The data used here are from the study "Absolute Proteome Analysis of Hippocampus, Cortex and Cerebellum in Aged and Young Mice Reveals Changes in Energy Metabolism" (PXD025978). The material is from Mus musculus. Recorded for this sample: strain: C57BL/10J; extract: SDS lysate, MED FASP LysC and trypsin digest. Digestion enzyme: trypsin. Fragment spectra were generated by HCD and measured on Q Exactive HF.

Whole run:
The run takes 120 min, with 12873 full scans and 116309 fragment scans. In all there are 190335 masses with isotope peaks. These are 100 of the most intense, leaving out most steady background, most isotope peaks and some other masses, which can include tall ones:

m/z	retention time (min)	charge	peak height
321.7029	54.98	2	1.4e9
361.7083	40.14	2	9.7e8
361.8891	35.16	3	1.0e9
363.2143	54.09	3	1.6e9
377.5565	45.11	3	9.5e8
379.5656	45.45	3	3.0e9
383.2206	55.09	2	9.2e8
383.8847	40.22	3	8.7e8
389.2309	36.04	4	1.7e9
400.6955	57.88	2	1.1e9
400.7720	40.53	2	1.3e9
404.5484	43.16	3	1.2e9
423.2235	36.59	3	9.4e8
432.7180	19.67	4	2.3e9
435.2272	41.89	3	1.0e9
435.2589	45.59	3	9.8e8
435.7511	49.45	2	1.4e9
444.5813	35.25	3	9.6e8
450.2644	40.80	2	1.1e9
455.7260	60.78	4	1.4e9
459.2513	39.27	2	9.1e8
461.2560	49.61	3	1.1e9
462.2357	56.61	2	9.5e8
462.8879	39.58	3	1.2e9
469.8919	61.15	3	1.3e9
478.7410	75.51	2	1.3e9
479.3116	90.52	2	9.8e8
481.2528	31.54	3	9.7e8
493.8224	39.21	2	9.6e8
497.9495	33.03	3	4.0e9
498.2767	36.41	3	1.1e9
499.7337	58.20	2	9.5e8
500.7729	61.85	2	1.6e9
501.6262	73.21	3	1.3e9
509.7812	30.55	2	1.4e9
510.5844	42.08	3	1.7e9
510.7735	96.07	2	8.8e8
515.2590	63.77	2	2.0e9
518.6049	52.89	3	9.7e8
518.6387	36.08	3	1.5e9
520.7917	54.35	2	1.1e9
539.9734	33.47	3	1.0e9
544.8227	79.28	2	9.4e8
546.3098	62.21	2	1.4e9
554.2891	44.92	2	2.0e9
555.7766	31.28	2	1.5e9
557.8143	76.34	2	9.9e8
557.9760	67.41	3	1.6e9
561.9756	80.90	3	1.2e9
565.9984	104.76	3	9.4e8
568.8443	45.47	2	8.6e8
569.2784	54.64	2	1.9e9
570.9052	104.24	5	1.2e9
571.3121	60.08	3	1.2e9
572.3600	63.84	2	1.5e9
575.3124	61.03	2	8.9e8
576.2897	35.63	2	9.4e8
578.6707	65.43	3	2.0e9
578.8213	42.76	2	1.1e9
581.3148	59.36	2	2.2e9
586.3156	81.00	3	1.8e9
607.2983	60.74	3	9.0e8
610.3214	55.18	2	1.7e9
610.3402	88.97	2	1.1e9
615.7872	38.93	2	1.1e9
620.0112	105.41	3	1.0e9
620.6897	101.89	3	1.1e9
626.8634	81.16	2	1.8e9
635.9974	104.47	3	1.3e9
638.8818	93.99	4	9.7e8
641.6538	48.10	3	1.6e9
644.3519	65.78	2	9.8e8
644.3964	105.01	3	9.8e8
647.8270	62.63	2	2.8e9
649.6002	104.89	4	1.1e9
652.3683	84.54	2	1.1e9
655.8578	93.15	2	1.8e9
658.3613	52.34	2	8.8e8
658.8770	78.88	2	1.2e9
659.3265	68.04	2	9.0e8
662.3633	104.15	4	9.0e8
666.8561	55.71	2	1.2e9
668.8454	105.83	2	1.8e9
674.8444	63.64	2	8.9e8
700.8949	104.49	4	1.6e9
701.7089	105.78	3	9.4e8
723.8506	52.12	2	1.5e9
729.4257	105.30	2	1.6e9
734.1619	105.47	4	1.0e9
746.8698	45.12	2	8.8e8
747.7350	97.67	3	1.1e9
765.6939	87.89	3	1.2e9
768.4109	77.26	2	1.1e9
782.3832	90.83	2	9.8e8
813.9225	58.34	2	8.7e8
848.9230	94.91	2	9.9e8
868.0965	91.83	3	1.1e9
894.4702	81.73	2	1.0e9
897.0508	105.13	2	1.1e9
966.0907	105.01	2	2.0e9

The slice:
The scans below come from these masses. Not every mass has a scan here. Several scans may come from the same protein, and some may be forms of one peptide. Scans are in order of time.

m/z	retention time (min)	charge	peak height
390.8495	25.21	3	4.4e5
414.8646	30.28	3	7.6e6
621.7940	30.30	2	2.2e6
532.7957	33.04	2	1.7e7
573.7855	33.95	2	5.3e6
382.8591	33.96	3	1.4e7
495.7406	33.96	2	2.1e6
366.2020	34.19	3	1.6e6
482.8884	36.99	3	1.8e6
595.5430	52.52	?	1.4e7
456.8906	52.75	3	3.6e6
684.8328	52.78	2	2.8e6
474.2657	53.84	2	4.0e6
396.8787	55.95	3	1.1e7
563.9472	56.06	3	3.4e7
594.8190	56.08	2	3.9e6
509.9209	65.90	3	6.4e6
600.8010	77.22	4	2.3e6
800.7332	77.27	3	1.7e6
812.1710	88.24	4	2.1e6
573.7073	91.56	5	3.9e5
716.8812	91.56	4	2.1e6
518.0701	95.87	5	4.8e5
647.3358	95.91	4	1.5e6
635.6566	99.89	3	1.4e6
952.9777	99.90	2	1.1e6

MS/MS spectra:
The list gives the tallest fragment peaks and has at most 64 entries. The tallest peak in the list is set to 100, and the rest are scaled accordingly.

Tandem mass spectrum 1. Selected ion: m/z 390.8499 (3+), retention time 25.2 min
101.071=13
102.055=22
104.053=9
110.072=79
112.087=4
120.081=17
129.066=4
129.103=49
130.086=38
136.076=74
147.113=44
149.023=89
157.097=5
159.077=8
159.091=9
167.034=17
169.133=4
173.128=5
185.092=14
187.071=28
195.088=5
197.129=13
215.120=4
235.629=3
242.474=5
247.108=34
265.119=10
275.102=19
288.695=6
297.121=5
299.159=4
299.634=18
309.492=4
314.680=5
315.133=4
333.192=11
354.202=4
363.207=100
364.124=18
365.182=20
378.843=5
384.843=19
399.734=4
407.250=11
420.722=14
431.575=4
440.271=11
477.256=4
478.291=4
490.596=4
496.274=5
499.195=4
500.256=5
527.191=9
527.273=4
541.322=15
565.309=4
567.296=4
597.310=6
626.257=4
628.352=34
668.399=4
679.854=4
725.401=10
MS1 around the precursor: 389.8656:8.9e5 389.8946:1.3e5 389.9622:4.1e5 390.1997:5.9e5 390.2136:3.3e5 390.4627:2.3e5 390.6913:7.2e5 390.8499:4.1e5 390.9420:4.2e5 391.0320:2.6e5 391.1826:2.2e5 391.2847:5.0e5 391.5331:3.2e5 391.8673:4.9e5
First choice: EDHYVGHWK
Chance of being right: 0.70
From: Alsin (Als2, Q920R0), if the peptide is right
Fragment annotation:
m/z 102.055: a1
m/z 110.072: imm(H)
m/z 129.103: y1-H2O
m/z 130.086: y1-NH3
m/z 136.076: imm(Y)
m/z 147.113: y1
m/z 159.091: imm(W)
m/z 235.629: y3++
m/z 309.492: y7+++
m/z 333.192: y2
m/z 364.124: b3-H2O
m/z 384.843: prec-H2O+++
m/z 527.191: b4-H2O
m/z 527.273: y4
m/z 626.257: b5-H2O

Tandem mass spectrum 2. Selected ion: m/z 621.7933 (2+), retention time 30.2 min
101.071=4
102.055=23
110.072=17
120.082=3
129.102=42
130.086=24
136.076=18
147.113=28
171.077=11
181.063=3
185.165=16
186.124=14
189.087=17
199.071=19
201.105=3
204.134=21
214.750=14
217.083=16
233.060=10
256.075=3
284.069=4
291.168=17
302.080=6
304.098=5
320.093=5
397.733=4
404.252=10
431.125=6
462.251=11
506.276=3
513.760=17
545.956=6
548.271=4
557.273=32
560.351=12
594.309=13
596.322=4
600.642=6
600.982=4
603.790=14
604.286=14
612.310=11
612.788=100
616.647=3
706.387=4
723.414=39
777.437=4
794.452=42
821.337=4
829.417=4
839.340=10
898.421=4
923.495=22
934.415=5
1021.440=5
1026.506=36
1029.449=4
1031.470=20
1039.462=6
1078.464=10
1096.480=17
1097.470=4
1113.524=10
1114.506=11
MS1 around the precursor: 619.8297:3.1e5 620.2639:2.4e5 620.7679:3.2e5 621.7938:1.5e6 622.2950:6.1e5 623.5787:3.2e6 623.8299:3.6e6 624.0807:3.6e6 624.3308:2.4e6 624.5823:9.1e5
First choice: ESCEAYRLSGK
Chance of being right: 0.99
From: Contactin-associated protein 1 (Cntnap1, O54991)
Fragment annotation:
m/z 102.055: a1
m/z 129.102: y1-H2O
m/z 130.086: y1-NH3
m/z 136.076: imm(Y)
m/z 147.113: y1
m/z 186.124: y2-H2O
m/z 189.087: a2
m/z 199.071: b2-H2O
m/z 204.134: y2
m/z 217.083: b2
m/z 233.060: internal CE
m/z 291.168: y3
m/z 302.080: b3-H2O
m/z 304.098: internal CEA
m/z 320.093: b3
m/z 397.733: y7++
m/z 404.252: y4
m/z 431.125: b4-H2O
m/z 462.251: y8++
m/z 513.760: y9++
m/z 548.271: y10-H2O++
m/z 557.273: y10++
m/z 560.351: y5
m/z 612.788: prec-H2O++
m/z 706.387: y6-NH3
m/z 723.414: y6
m/z 777.437: y7-NH3
m/z 794.452: y7
m/z 821.337: b7-H2O
m/z 839.340: b7
m/z 923.495: y8
m/z 934.415: b8-H2O
m/z 1021.440: b9-H2O
m/z 1026.506: y9
m/z 1039.462: b9
m/z 1078.464: b10-H2O
m/z 1096.480: b10
m/z 1113.524: y10

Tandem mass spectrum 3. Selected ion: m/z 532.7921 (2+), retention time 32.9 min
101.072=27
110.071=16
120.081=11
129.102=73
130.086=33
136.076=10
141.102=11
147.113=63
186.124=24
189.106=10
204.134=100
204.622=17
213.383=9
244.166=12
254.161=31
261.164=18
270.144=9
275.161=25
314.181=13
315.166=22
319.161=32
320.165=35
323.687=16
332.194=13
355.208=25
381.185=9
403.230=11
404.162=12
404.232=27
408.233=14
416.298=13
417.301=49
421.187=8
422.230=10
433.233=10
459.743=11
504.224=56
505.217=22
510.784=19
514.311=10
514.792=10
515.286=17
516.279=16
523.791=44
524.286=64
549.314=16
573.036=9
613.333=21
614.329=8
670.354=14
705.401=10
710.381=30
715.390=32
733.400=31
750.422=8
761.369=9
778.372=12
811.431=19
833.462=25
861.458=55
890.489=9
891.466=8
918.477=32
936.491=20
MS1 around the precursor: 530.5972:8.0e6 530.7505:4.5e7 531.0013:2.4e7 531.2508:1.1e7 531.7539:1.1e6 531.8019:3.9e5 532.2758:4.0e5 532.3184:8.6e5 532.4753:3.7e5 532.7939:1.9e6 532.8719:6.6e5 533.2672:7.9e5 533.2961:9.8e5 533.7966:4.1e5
First choice: unassigned

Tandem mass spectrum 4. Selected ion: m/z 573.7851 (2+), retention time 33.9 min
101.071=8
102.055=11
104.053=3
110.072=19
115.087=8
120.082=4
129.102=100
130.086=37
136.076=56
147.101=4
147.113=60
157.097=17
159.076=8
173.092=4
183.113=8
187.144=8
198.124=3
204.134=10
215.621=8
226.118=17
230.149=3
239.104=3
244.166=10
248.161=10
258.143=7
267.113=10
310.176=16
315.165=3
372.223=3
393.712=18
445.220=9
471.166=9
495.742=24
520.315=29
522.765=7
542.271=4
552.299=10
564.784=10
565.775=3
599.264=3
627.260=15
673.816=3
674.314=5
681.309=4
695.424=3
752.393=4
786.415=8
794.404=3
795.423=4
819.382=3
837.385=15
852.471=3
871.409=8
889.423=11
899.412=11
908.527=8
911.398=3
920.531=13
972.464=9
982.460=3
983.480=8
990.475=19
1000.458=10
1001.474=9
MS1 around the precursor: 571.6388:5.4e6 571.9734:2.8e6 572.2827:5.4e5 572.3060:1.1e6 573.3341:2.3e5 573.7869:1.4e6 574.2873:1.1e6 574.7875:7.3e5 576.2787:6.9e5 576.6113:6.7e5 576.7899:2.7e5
First choice: GVTCHEPLYK
Chance of being right: 0.99
From: Contactin-associated protein 1 (Cntnap1, O54991)
Fragment annotation:
m/z 102.055: imm(E)
m/z 110.072: imm(H)
m/z 129.102: a2
m/z 130.086: y1-NH3
m/z 136.076: imm(Y)
m/z 147.113: y1
m/z 157.097: b2
m/z 230.149: a3
m/z 258.143: b3
m/z 310.176: y2
m/z 393.712: y6++
m/z 445.220: y7++
m/z 471.166: internal TCHE
m/z 495.742: y8++
m/z 520.315: y4
m/z 564.784: prec-H2O++
m/z 599.264: a6
m/z 627.260: b6
m/z 786.415: y6
m/z 819.382: b8-H2O
m/z 837.385: b8
m/z 871.409: y7-H2O
m/z 889.423: y7
m/z 972.464: y8-H2O
m/z 990.475: y8
m/z 1000.458: b9

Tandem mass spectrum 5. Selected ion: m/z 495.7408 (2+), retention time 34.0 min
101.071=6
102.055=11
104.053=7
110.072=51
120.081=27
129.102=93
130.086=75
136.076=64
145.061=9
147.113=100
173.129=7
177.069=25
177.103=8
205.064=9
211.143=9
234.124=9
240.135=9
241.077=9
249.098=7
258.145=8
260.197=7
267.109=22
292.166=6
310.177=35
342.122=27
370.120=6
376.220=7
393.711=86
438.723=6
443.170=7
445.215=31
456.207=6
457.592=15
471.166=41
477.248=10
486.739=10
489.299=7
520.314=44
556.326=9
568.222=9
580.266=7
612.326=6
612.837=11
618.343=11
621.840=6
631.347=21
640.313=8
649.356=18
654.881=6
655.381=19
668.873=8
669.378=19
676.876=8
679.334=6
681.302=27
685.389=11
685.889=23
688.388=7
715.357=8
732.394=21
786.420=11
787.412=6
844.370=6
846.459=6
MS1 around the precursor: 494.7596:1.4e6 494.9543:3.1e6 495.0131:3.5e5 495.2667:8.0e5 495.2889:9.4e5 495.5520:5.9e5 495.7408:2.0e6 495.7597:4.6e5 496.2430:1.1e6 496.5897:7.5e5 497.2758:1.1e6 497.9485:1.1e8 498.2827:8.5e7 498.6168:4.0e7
Compared with scan 4, the neutral mass is about 156.09 Da lighter. The two peak together, so the shorter may have broken off the longer in the ion source. Shared peaks include scan 4's y1, y2, y4, y6, y6++ and y7++. Moved by the same mass: scan 4's b6 to 471.166 (b4 here), b8 to 681.302 (b6 here), b9 to 844.370 (b7 here).
First choice: TCHEPLYK
Chance of being right: 0.99
From: Contactin-associated protein 1 (Cntnap1, O54991)
Fragment annotation:
m/z 102.055: imm(E)
m/z 110.072: imm(H)
m/z 129.102: y1-H2O
m/z 130.086: y1-NH3
m/z 136.076: imm(Y)
m/z 147.113: y1
m/z 177.069: a2
m/z 205.064: b2
m/z 211.143: internal PL
m/z 241.077: internal CH
m/z 249.098: internal HE-H2O
m/z 267.109: internal HE
m/z 292.166: y2-H2O
m/z 310.177: y2
m/z 342.122: b3
m/z 370.120: internal CHE
m/z 393.711: y6++
m/z 443.170: a4
m/z 445.215: y7++
m/z 471.166: b4
m/z 477.248: internal HEPL
m/z 486.739: prec-H2O++
m/z 520.314: y4
m/z 568.222: b5
m/z 631.347: y5-H2O
m/z 649.356: y5
m/z 681.302: b6
m/z 786.420: y6
m/z 844.370: b7

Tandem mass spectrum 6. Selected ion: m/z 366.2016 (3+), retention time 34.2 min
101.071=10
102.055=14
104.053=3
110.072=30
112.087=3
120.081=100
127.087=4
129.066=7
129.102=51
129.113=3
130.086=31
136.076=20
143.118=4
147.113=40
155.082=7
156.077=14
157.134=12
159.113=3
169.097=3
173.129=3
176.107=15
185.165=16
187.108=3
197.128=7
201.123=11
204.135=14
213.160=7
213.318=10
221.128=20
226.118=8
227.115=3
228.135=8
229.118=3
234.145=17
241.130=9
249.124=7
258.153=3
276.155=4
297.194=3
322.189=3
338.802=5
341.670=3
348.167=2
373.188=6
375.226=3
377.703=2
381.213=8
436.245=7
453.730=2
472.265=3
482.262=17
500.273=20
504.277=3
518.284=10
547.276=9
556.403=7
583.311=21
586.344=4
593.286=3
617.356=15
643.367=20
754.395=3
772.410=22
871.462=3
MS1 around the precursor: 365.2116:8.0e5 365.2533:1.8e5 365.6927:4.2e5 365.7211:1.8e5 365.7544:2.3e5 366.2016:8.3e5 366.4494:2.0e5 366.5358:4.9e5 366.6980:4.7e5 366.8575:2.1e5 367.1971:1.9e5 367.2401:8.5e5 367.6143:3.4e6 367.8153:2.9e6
First choice: PGAVEGPRWK
Chance of being right: 0.99
From: Calcium/calmodulin-dependent protein kinase type 1 (Camk1, Q91YS8)
Fragment annotation:
m/z 102.055: imm(E)
m/z 112.087: imm(R-NH3)
m/z 127.087: a2
m/z 129.102: y1-H2O
m/z 129.113: imm(R)
m/z 130.086: y1-NH3
m/z 147.113: y1
m/z 155.082: b2
m/z 226.118: b3
m/z 228.135: internal GAV
m/z 322.189: y5++
m/z 377.703: y6-H2O++
m/z 436.245: y7++
m/z 472.265: y3-NH3
m/z 500.273: y9++
m/z 586.344: y4
m/z 643.367: y5
m/z 754.395: y6-H2O
m/z 772.410: y6

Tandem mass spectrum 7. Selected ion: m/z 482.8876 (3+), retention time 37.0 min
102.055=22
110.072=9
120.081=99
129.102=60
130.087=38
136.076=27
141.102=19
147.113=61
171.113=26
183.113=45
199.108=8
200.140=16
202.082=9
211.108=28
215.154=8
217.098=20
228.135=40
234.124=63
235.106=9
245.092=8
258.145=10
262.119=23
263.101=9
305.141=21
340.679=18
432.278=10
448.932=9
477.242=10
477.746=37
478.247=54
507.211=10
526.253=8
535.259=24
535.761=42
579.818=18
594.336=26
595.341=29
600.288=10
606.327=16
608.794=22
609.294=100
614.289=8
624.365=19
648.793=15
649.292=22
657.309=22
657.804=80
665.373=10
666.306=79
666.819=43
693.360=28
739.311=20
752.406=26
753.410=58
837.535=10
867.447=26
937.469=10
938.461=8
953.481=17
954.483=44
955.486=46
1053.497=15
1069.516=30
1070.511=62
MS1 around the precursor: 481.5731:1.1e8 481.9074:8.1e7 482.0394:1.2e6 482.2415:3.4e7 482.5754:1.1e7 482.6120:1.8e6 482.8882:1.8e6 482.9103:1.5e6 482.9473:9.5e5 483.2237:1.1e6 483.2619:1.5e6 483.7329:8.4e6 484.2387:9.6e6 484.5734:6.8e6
First choice: [Acetyl]-SRHEGVSCDACLK
Chance of being right: 0.50
From: E3 ubiquitin-protein ligase KCMF1 (Kcmf1, Q80UY2), if the peptide is right
Fragment annotation:
m/z 102.055: a1
m/z 110.072: imm(H)
m/z 129.102: y1-H2O
m/z 130.087: y1-NH3
m/z 147.113: y1
m/z 305.141: b5++
m/z 507.211: b9++
m/z 739.311: y7
Likely interfering peptide: INFDSNSAYRQK/3 at m/z 481.57, with b2 228.135, y4 594.336, y5 665.373, y6 752.406, y8 953.481

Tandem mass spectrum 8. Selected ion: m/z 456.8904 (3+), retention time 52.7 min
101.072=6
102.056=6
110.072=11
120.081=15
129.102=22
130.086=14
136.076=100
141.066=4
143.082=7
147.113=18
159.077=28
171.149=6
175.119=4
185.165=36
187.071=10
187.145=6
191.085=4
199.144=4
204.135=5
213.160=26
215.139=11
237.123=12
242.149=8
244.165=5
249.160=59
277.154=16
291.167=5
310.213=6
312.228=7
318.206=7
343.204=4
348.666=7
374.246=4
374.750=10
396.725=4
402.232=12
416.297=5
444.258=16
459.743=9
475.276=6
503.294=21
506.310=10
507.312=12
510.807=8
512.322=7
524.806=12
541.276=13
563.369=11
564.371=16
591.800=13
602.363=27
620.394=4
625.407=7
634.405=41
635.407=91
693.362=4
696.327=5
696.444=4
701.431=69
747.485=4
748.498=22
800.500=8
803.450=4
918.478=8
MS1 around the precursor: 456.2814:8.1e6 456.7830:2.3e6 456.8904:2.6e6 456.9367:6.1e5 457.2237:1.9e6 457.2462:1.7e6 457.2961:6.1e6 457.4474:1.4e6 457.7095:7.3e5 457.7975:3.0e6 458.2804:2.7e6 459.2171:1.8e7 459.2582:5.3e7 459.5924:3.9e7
First choice: DATYDGRWLSGK
Chance of being right: 0.95
From: Alsin (Als2, Q920R0)
Fragment annotation:
m/z 129.102: y1-H2O
m/z 130.086: y1-NH3
m/z 136.076: imm(Y)
m/z 147.113: y1
m/z 159.077: a2
m/z 187.071: b2
m/z 204.135: y2
m/z 291.167: y3
m/z 402.232: y7++
m/z 459.743: y8++
m/z 541.276: y9++
m/z 591.800: y10++
m/z 803.450: y7
m/z 918.478: y8

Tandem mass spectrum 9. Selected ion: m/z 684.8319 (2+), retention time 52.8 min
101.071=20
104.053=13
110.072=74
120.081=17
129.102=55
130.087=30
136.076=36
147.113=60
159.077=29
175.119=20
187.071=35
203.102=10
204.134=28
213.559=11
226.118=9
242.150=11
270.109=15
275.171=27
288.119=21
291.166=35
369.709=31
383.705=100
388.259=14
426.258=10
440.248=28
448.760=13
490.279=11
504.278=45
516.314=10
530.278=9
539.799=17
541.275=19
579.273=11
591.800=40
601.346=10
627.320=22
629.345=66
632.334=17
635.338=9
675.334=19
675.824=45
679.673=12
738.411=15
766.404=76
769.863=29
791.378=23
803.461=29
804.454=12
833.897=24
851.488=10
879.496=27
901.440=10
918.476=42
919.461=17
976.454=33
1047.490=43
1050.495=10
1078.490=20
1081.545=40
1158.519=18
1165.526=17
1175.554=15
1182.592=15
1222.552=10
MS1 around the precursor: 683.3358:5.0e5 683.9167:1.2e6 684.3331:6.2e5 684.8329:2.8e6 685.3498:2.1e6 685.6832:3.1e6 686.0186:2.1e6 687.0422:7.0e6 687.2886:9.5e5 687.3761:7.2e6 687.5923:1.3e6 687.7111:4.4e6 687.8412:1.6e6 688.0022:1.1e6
The same neutral mass as scan 8, in a different charge state and at about the same time. The peaks in common include that scan's b2, y1, y2, y3, y8, y9++ and y10++.
First choice: DATYDGRWLSGK
Chance of being right: 0.99
From: Alsin (Als2, Q920R0)
Fragment annotation:
m/z 129.102: y1-H2O
m/z 130.087: y1-NH3
m/z 136.076: imm(Y)
m/z 147.113: y1
m/z 159.077: a2
m/z 187.071: b2
m/z 204.134: y2
m/z 270.109: b3-H2O
m/z 288.119: b3
m/z 291.166: y3
m/z 541.275: y9++
m/z 591.800: y10++
m/z 627.320: y11++
m/z 675.824: prec-H2O++
m/z 918.476: y8
m/z 1050.495: a9
m/z 1078.490: b9
m/z 1081.545: y9
m/z 1165.526: b10
m/z 1182.592: y10
m/z 1222.552: b11

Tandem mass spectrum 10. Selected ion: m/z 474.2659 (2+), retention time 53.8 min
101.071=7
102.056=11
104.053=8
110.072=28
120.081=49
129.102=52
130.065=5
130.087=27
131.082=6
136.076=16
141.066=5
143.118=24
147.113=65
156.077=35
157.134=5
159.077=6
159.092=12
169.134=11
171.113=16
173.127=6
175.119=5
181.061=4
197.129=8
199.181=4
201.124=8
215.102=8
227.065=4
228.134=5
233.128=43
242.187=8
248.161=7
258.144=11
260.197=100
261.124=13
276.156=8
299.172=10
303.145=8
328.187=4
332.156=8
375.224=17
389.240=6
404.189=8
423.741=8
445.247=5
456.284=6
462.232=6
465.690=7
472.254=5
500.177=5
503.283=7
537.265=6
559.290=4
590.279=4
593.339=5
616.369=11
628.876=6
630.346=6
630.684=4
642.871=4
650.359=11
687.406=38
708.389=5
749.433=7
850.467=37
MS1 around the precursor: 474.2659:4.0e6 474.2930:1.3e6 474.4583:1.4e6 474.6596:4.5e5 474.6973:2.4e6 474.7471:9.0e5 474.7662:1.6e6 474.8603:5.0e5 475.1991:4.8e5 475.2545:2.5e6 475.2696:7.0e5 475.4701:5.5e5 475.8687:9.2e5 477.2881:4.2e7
First choice: TPVLLSCSK
Chance of being right: 0.90
From: Alsin (Als2, Q920R0)
Fragment annotation:
m/z 129.102: y1-H2O
m/z 130.087: y1-NH3
m/z 147.113: y1
m/z 171.113: a2
m/z 423.741: y8++
m/z 537.265: y5
m/z 650.359: y6
m/z 749.433: y7
Likely interfering peptide: PYALNLEK/2 at m/z 474.26, with b2 261.124, y2 276.156, y3 389.240, b4 445.247, y4 503.283, b5 559.290, y5 616.369, y6 687.406, y7 850.467

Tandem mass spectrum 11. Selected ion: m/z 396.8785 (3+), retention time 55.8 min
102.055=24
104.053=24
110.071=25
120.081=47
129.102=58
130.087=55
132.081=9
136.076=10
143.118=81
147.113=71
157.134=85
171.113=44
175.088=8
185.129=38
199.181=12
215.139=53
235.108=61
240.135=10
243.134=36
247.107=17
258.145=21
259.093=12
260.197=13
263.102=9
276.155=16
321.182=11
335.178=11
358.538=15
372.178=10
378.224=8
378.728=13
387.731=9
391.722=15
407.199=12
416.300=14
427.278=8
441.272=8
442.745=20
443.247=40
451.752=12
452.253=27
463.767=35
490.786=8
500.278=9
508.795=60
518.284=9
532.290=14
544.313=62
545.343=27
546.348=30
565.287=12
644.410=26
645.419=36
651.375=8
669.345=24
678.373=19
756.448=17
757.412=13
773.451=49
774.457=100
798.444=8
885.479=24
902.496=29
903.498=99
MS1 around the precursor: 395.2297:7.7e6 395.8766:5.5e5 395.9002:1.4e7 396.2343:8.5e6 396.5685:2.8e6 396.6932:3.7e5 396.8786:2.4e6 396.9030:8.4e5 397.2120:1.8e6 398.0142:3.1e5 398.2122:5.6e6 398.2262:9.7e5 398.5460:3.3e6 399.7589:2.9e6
First choice: DFIRHLMEK
Chance of being right: 0.99
From: Calcium/calmodulin-dependent protein kinase type 1 (Camk1, Q91YS8)
Fragment annotation:
m/z 102.055: imm(E)
m/z 104.053: imm(M)
m/z 110.071: imm(H)
m/z 120.081: imm(F)
m/z 129.102: y1-H2O
m/z 130.087: y1-NH3
m/z 147.113: y1
m/z 235.108: a2
m/z 258.145: y2-H2O
m/z 263.102: b2
m/z 276.155: y2
m/z 335.178: b5++
m/z 358.538: y8+++
m/z 391.722: b6++
m/z 407.199: y3
m/z 463.767: y7++
m/z 532.290: b4
m/z 669.345: b5
Likely interfering peptide: VALEEVERLK/3 at m/z 395.90, with b2 171.113, y2 260.197, y3 416.300, y4 545.343, y5 644.410, y6 773.451, y7 902.496

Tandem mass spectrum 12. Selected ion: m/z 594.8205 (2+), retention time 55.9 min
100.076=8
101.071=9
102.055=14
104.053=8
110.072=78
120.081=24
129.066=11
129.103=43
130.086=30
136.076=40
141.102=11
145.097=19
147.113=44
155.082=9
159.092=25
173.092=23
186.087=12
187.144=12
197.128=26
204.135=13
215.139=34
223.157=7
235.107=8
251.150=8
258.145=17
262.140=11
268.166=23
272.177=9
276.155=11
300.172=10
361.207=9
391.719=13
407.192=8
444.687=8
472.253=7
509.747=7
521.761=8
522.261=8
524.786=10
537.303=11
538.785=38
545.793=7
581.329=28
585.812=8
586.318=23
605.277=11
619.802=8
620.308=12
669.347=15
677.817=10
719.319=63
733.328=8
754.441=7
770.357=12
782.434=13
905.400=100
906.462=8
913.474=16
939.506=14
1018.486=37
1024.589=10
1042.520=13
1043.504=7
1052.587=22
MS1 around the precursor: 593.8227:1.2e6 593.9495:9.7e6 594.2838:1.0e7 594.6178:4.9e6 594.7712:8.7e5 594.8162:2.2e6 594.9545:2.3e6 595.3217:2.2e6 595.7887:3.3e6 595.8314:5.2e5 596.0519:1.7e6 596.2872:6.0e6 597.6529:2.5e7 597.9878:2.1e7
The same neutral mass as scan 11, at another charge and at about the same time. The peaks in common include that scan's b5, b6++, y1, y2 and y3.
First choice: DFIRHLMEK
Chance of being right: 0.90
From: Calcium/calmodulin-dependent protein kinase type 1 (Camk1, Q91YS8)
Fragment annotation:
m/z 102.055: imm(E)
m/z 104.053: imm(M)
m/z 110.072: imm(H)
m/z 120.081: imm(F)
m/z 129.103: y1-H2O
m/z 130.086: y1-NH3
m/z 147.113: y1
m/z 235.107: a2
m/z 258.145: y2-H2O
m/z 276.155: y2
m/z 391.719: b6++
m/z 407.192: y3
m/z 521.761: b8++
m/z 522.261: b8++ isotope
m/z 537.303: y8++
m/z 585.812: prec-H2O++
m/z 669.347: b5
m/z 754.441: a6
m/z 782.434: b6
m/z 913.474: b7
m/z 1042.520: b8

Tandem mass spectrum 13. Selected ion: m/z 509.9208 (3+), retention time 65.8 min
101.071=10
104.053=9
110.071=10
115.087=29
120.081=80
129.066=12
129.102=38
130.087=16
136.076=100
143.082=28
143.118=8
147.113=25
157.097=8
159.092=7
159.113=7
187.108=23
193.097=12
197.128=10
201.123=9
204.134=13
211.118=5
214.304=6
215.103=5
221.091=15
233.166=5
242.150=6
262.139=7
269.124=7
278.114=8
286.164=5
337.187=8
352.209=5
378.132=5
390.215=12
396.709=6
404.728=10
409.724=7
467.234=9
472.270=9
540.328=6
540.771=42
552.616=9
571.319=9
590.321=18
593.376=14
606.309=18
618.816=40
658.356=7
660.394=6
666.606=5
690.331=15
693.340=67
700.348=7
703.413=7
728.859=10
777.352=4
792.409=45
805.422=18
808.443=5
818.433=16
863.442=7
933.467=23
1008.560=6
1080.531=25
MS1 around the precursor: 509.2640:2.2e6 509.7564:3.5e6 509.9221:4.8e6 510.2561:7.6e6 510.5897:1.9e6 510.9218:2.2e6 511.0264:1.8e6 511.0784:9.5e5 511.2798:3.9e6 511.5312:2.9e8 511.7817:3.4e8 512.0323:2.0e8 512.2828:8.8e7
First choice: AGYGVFDDITRGEK
Chance of being right: 0.99
From: Alsin (Als2, Q920R0)
Fragment annotation:
m/z 101.071: a2
m/z 120.081: imm(F)
m/z 129.066: b2
m/z 129.102: y1-H2O
m/z 130.087: y1-NH3
m/z 136.076: imm(Y)
m/z 147.113: y1
m/z 157.097: internal GV
m/z 193.097: internal GY-CO
m/z 221.091: internal GY
m/z 278.114: internal GYG
m/z 352.209: y6++
m/z 378.132: internal FDD
m/z 409.724: y7++
m/z 467.234: y8++
m/z 540.771: y9++
m/z 590.321: y5
m/z 618.816: y11++
m/z 700.348: y12++
m/z 703.413: y6
m/z 728.859: y13++
m/z 818.433: y7
m/z 933.467: y8
m/z 1080.531: y9

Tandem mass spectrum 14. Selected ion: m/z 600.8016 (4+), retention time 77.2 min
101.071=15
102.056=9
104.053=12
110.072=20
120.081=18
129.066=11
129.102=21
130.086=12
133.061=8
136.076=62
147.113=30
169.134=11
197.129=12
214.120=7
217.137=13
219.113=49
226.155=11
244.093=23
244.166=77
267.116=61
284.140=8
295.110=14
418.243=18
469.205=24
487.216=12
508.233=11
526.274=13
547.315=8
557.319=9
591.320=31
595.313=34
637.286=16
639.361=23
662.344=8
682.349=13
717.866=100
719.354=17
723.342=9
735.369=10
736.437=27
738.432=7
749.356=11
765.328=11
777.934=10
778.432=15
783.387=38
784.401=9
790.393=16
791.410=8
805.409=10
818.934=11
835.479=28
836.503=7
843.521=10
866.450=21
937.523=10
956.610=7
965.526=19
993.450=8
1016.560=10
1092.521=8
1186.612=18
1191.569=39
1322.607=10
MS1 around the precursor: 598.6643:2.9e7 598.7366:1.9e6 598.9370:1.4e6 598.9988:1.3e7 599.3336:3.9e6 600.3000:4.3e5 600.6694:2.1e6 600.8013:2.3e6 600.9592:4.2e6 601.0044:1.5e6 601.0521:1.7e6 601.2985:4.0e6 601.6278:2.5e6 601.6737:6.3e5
First choice: RFTCEQALQHPWIAGDTALDK
Chance of being right: 0.99
From: Calcium/calmodulin-dependent protein kinase type 1 (Camk1, Q91YS8)
Fragment annotation:
m/z 101.071: imm(Q)
m/z 102.056: imm(E)
m/z 110.072: imm(H)
m/z 120.081: imm(F)
m/z 129.102: y1-H2O
m/z 130.086: y1-NH3
m/z 147.113: y1
m/z 244.093: internal AGD
m/z 508.233: b4
m/z 547.315: y5
m/z 637.286: b5
m/z 662.344: y6
m/z 717.866: y13-NH3++
m/z 719.354: y7
m/z 749.356: b12++
m/z 765.328: b6
m/z 790.393: y8
m/z 1186.612: y11

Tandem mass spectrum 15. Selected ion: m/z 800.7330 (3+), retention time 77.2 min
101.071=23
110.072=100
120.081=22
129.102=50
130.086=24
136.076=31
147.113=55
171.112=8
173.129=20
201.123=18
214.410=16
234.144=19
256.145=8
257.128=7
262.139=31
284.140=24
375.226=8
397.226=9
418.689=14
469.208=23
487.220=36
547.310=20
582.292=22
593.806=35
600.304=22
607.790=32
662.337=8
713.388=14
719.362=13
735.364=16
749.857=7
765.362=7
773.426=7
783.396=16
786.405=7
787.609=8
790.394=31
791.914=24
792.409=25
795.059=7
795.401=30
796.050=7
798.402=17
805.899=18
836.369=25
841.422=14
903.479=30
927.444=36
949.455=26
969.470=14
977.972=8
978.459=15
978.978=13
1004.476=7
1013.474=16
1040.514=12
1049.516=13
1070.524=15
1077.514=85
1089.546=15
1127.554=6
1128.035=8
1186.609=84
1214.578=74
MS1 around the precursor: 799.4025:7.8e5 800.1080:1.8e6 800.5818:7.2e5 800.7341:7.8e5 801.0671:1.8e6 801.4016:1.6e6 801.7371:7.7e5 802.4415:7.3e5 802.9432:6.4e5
The same neutral mass as scan 14, at another charge and at about the same time. Recurring here: that scan's y1, y5, y6, y7, y8 and y11.
First choice: RFTCEQALQHPWIAGDTALDK
Chance of being right: 0.99
From: Calcium/calmodulin-dependent protein kinase type 1 (Camk1, Q91YS8)
Fragment annotation:
m/z 101.071: imm(Q)
m/z 110.072: imm(H)
m/z 120.081: imm(F)
m/z 129.102: y1-H2O
m/z 130.086: y1-NH3
m/z 147.113: y1
m/z 256.145: internal PW-CO
m/z 262.139: y2
m/z 284.140: internal PW
m/z 375.226: y3
m/z 397.226: internal PWI
m/z 418.689: b7++
m/z 547.310: y5
m/z 593.806: y11++
m/z 607.790: b10++
m/z 662.337: y6
m/z 719.362: y7
m/z 790.394: y8
m/z 795.059: prec-NH3+++
m/z 805.899: b13++
m/z 836.369: b7
m/z 841.422: b14++
m/z 903.479: y9
m/z 927.444: b16++
m/z 949.455: b8
m/z 977.972: b17++
m/z 1004.476: b18-H2O++
m/z 1013.474: b18++
m/z 1049.516: a9
m/z 1077.514: b9
m/z 1089.546: y10
m/z 1127.554: b20++
m/z 1186.609: y11
m/z 1214.578: b10

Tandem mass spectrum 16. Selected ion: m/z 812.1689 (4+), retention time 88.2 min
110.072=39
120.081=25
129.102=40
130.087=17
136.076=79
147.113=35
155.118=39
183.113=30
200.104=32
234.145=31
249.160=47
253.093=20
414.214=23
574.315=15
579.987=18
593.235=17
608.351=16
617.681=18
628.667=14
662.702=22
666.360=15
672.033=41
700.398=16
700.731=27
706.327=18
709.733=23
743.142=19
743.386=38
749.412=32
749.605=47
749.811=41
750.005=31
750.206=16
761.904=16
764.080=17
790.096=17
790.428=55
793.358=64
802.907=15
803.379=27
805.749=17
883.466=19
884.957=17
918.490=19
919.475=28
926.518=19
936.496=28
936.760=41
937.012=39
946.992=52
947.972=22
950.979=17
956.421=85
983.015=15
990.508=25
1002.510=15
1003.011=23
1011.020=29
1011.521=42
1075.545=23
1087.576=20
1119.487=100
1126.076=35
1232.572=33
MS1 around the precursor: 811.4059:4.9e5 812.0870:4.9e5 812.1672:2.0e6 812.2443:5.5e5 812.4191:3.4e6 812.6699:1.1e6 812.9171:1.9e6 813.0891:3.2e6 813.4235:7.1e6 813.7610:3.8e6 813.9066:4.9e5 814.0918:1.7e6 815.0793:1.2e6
First choice: YLHDLGIVHRDLKPENLLYYSLDEDSK
Chance of being right: 0.90
From: Calcium/calmodulin-dependent protein kinase type 1 (Camk1, Q91YS8)
Fragment annotation:
m/z 110.072: imm(H)
m/z 129.102: y1-H2O
m/z 130.087: y1-NH3
m/z 136.076: imm(Y)
m/z 147.113: y1
m/z 234.145: y2
m/z 249.160: a2
m/z 414.214: b3
m/z 593.235: y5
m/z 672.033: b17+++
m/z 706.327: y6
m/z 709.733: b18+++
m/z 764.080: b19+++
m/z 793.358: y7
m/z 956.421: y8
m/z 990.508: y25+++
m/z 1119.487: y9
m/z 1232.572: y10

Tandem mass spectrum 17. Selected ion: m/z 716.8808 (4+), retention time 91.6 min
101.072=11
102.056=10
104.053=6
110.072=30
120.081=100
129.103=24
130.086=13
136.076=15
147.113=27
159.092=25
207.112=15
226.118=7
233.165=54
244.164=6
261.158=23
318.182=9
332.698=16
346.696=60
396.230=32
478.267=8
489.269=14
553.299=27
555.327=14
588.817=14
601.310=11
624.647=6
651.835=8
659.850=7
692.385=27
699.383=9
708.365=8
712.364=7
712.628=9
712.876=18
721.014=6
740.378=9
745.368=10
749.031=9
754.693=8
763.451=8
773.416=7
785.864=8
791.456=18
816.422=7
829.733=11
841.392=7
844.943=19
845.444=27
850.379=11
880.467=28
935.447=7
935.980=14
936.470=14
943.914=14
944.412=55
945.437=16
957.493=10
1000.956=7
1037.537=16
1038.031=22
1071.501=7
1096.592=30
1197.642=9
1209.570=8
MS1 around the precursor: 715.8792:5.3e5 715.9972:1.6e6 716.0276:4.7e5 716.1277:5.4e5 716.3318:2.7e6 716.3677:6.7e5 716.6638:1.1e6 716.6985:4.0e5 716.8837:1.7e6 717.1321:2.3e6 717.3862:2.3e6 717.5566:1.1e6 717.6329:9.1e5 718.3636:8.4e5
First choice: ERGLVHVWQAGSFSLTPERLPGWGGK
Chance of being right: 0.99
From: Alsin (Als2, Q920R0)
Fragment annotation:
m/z 101.072: imm(Q)
m/z 102.056: a1
m/z 110.072: imm(H)
m/z 120.081: imm(F)
m/z 129.103: y1-H2O
m/z 130.086: y1-NH3
m/z 147.113: y1
m/z 159.092: imm(W)
m/z 261.158: y3
m/z 346.696: b6++
m/z 396.230: b7++
m/z 489.269: b8++
m/z 553.299: b9++
m/z 555.327: b5
m/z 588.817: b10++
m/z 601.310: y6
m/z 651.835: b12-H2O++
m/z 692.385: b6
m/z 699.383: y13++
m/z 712.628: prec-NH3++++
m/z 712.876: prec-NH3++++ isotope
m/z 791.456: b7
m/z 844.943: y16++
m/z 845.444: y16++ isotope
m/z 880.467: y17++
m/z 935.980: y18-NH3++
m/z 1037.537: y19++
m/z 1038.031: y19++ isotope
m/z 1096.592: y10
m/z 1197.642: y11

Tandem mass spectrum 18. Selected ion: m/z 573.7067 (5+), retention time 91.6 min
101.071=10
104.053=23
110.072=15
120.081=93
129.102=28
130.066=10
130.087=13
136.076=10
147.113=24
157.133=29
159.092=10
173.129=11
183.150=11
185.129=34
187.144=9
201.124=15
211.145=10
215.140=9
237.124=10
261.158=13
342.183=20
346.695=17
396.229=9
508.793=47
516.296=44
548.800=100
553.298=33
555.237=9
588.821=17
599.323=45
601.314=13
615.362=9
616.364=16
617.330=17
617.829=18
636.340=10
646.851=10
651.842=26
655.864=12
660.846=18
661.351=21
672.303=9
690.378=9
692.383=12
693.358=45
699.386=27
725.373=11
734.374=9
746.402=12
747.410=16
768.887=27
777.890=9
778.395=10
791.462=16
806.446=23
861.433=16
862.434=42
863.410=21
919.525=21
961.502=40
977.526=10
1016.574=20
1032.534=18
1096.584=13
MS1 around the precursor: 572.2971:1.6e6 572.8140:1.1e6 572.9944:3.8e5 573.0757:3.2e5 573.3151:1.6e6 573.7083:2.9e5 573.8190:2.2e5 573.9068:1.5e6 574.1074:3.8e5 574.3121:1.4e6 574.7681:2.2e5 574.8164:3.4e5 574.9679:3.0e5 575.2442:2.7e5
Same neutral mass as scan 17, in a different charge state and at about the same time. Shared peaks include scan 17's b7++, b9++, b10++, y1, y3, y6, y10 and y13++.
First choice: ERGLVHVWQAGSFSLTPERLPGWGGK
Chance of being right: 0.99
From: Alsin (Als2, Q920R0)
Fragment annotation:
m/z 101.071: imm(Q)
m/z 110.072: imm(H)
m/z 120.081: imm(F)
m/z 129.102: y1-H2O
m/z 130.087: y1-NH3
m/z 147.113: y1
m/z 159.092: imm(W)
m/z 173.129: internal SL-CO
m/z 183.150: internal LP-CO
m/z 187.144: internal LT-CO
m/z 201.124: internal SL
m/z 211.145: internal LP
m/z 215.140: internal LT
m/z 261.158: y3
m/z 346.695: b6++
m/z 396.229: b7++
m/z 548.800: y10++
m/z 553.298: b9++
m/z 588.821: b10++
m/z 599.323: y11++
m/z 601.314: y6
m/z 617.330: b11++
m/z 617.829: b11++ isotope
m/z 646.851: y12-H2O++
m/z 651.842: b12-H2O++
m/z 655.864: y12++
m/z 660.846: b12++
m/z 661.351: b12++ isotope
m/z 690.378: y13-H2O++
m/z 692.383: b6
m/z 699.386: y13++
m/z 725.373: b13-H2O++
m/z 734.374: b13++
m/z 768.887: b14-H2O++
m/z 777.890: b14++
m/z 778.395: b14++ isotope
m/z 791.462: b7
m/z 977.526: b8
m/z 1096.584: y10

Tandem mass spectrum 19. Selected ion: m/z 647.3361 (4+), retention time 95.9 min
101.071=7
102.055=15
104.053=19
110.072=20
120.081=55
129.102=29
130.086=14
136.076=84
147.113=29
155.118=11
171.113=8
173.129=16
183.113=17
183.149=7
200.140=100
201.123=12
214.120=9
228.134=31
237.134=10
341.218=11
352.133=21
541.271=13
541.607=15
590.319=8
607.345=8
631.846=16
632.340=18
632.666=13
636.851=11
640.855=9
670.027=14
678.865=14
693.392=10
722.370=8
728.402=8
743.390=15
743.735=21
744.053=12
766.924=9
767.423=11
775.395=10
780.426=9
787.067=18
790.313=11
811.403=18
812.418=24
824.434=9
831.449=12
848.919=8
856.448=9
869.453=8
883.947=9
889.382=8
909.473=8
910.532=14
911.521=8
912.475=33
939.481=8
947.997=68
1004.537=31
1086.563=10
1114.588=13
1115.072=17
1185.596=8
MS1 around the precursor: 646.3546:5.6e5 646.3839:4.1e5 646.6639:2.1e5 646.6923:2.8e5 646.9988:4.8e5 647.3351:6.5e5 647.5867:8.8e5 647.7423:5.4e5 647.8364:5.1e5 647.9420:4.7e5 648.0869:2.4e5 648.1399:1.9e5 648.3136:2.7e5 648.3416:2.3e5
First choice: NIMGYIASLHELASTERRFYSK
Chance of being right: 0.90
From: Alsin (Als2, Q920R0)
Fragment annotation:
m/z 102.055: imm(E)
m/z 104.053: imm(M)
m/z 110.072: imm(H)
m/z 120.081: imm(F)
m/z 129.102: y1-H2O
m/z 130.086: y1-NH3
m/z 136.076: imm(Y)
m/z 147.113: y1
m/z 173.129: internal SL-CO
m/z 183.113: internal SL-H2O
m/z 200.140: a2
m/z 201.123: internal SL
m/z 228.134: b2
m/z 352.133: internal MGY
m/z 632.340: y16+++
m/z 670.027: y17+++
m/z 743.390: y19+++
m/z 787.067: y20+++
m/z 812.418: y13++
m/z 912.475: y15++
m/z 939.481: y16-NH3++
m/z 947.997: y16++
m/z 1004.537: y17++
m/z 1086.563: y8
m/z 1114.588: y19++

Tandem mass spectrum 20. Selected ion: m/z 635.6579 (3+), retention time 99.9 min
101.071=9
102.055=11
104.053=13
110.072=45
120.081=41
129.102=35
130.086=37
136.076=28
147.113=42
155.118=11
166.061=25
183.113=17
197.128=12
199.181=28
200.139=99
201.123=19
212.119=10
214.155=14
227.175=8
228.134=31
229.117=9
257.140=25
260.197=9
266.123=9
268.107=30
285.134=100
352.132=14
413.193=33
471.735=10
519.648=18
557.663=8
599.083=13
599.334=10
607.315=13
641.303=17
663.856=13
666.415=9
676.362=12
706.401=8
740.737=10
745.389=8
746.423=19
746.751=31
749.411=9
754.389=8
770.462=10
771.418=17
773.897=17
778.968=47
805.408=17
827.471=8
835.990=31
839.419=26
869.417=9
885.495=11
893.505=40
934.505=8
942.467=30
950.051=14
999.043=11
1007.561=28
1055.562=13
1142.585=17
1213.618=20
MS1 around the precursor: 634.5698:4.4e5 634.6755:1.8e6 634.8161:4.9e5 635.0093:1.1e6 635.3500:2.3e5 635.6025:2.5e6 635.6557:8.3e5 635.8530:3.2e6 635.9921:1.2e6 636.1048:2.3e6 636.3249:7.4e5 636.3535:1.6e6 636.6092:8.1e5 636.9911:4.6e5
Compared with scan 19, this peptide measures about 681.36 Da lighter. The peaks in common include scan 19's b2. Moved by the same mass, divided by the ion's charge: scan 19's y13++ to 471.735 (y8++ here), y16++ to 607.315 (y11++ here), y17++ to 663.856 (y12++ here), y19++ to 773.897 (y14++ here).
First choice: NIMGYIASLHELASTER
Chance of being right: 0.99
From: Alsin (Als2, Q920R0)
Fragment annotation:
m/z 102.055: imm(E)
m/z 104.053: imm(M)
m/z 110.072: imm(H)
m/z 136.076: imm(Y)
m/z 200.139: a2
m/z 228.134: b2
m/z 352.132: internal MGY
m/z 471.735: y8++
m/z 607.315: y11++
m/z 663.856: y12++
m/z 676.362: y6
m/z 745.389: y13++
m/z 773.897: y14++
m/z 805.408: y7
m/z 839.419: y15++
m/z 942.467: y8
m/z 1055.562: y9
m/z 1142.585: y10
m/z 1213.618: y11
Likely interfering peptide: FHQLDIDNPQSIRALRDFLLK/4 at m/z 635.60, with y1 147.113, y2 260.197, b2 285.134, b3 413.193, b5 641.303, b6 754.389, b7 869.417

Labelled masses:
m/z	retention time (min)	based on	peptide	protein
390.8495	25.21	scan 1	EDHYVGHWK (uncertain)	Als2, if the peptide is right
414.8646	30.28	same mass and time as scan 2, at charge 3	ESCEAYRLSGK	Cntnap1
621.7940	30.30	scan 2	ESCEAYRLSGK	Cntnap1
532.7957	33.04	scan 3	unlabelled	-
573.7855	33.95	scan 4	GVTCHEPLYK	Cntnap1
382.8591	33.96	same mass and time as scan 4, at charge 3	GVTCHEPLYK	Cntnap1
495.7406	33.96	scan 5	TCHEPLYK	Cntnap1
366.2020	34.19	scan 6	PGAVEGPRWK	Camk1
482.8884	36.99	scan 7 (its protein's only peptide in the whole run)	[Acetyl]-SRHEGVSCDACLK (uncertain)	Kcmf1, if the peptide is right (rests on one peptide)
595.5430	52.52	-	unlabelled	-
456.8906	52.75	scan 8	DATYDGRWLSGK	Als2
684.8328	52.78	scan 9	DATYDGRWLSGK	Als2
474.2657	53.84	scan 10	TPVLLSCSK	Als2
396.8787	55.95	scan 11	DFIRHLMEK	Camk1
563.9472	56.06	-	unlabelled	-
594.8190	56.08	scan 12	DFIRHLMEK	Camk1
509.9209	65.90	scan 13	AGYGVFDDITRGEK	Als2
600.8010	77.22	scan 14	RFTCEQALQHPWIAGDTALDK	Camk1
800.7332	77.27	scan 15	RFTCEQALQHPWIAGDTALDK	Camk1
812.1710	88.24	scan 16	YLHDLGIVHRDLKPENLLYYSLDEDSK	Camk1
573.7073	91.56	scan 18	ERGLVHVWQAGSFSLTPERLPGWGGK	Als2
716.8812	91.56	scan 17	ERGLVHVWQAGSFSLTPERLPGWGGK	Als2
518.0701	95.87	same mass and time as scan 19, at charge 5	NIMGYIASLHELASTERRFYSK	Als2
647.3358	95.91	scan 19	NIMGYIASLHELASTERRFYSK	Als2
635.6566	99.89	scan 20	NIMGYIASLHELASTER	Als2
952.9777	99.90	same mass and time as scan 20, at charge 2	NIMGYIASLHELASTER	Als2

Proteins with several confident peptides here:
- Scans 2, 4 and 5: 3 peptides of Contactin-associated protein 1 (Cntnap1, O54991). These scans cover residues 574-594 of its 1385 residues.
- Scans 6, 11, 12, 14, 15 and 16: 4 peptides of Calcium/calmodulin-dependent protein kinase type 1 (Camk1, Q91YS8). These scans cover residues 2-11, 131-157, 251-259 and 264-284 of its 374 residues.
- Scans 8, 9, 10, 13, 17, 18, 19 and 20: 6 peptides of Alsin (Als2, Q920R0). These scans cover residues 16-41, 652-660, 681-702, 1040-1051 and 1155-1168 of its 1651 residues. Scan 1 may belong here too.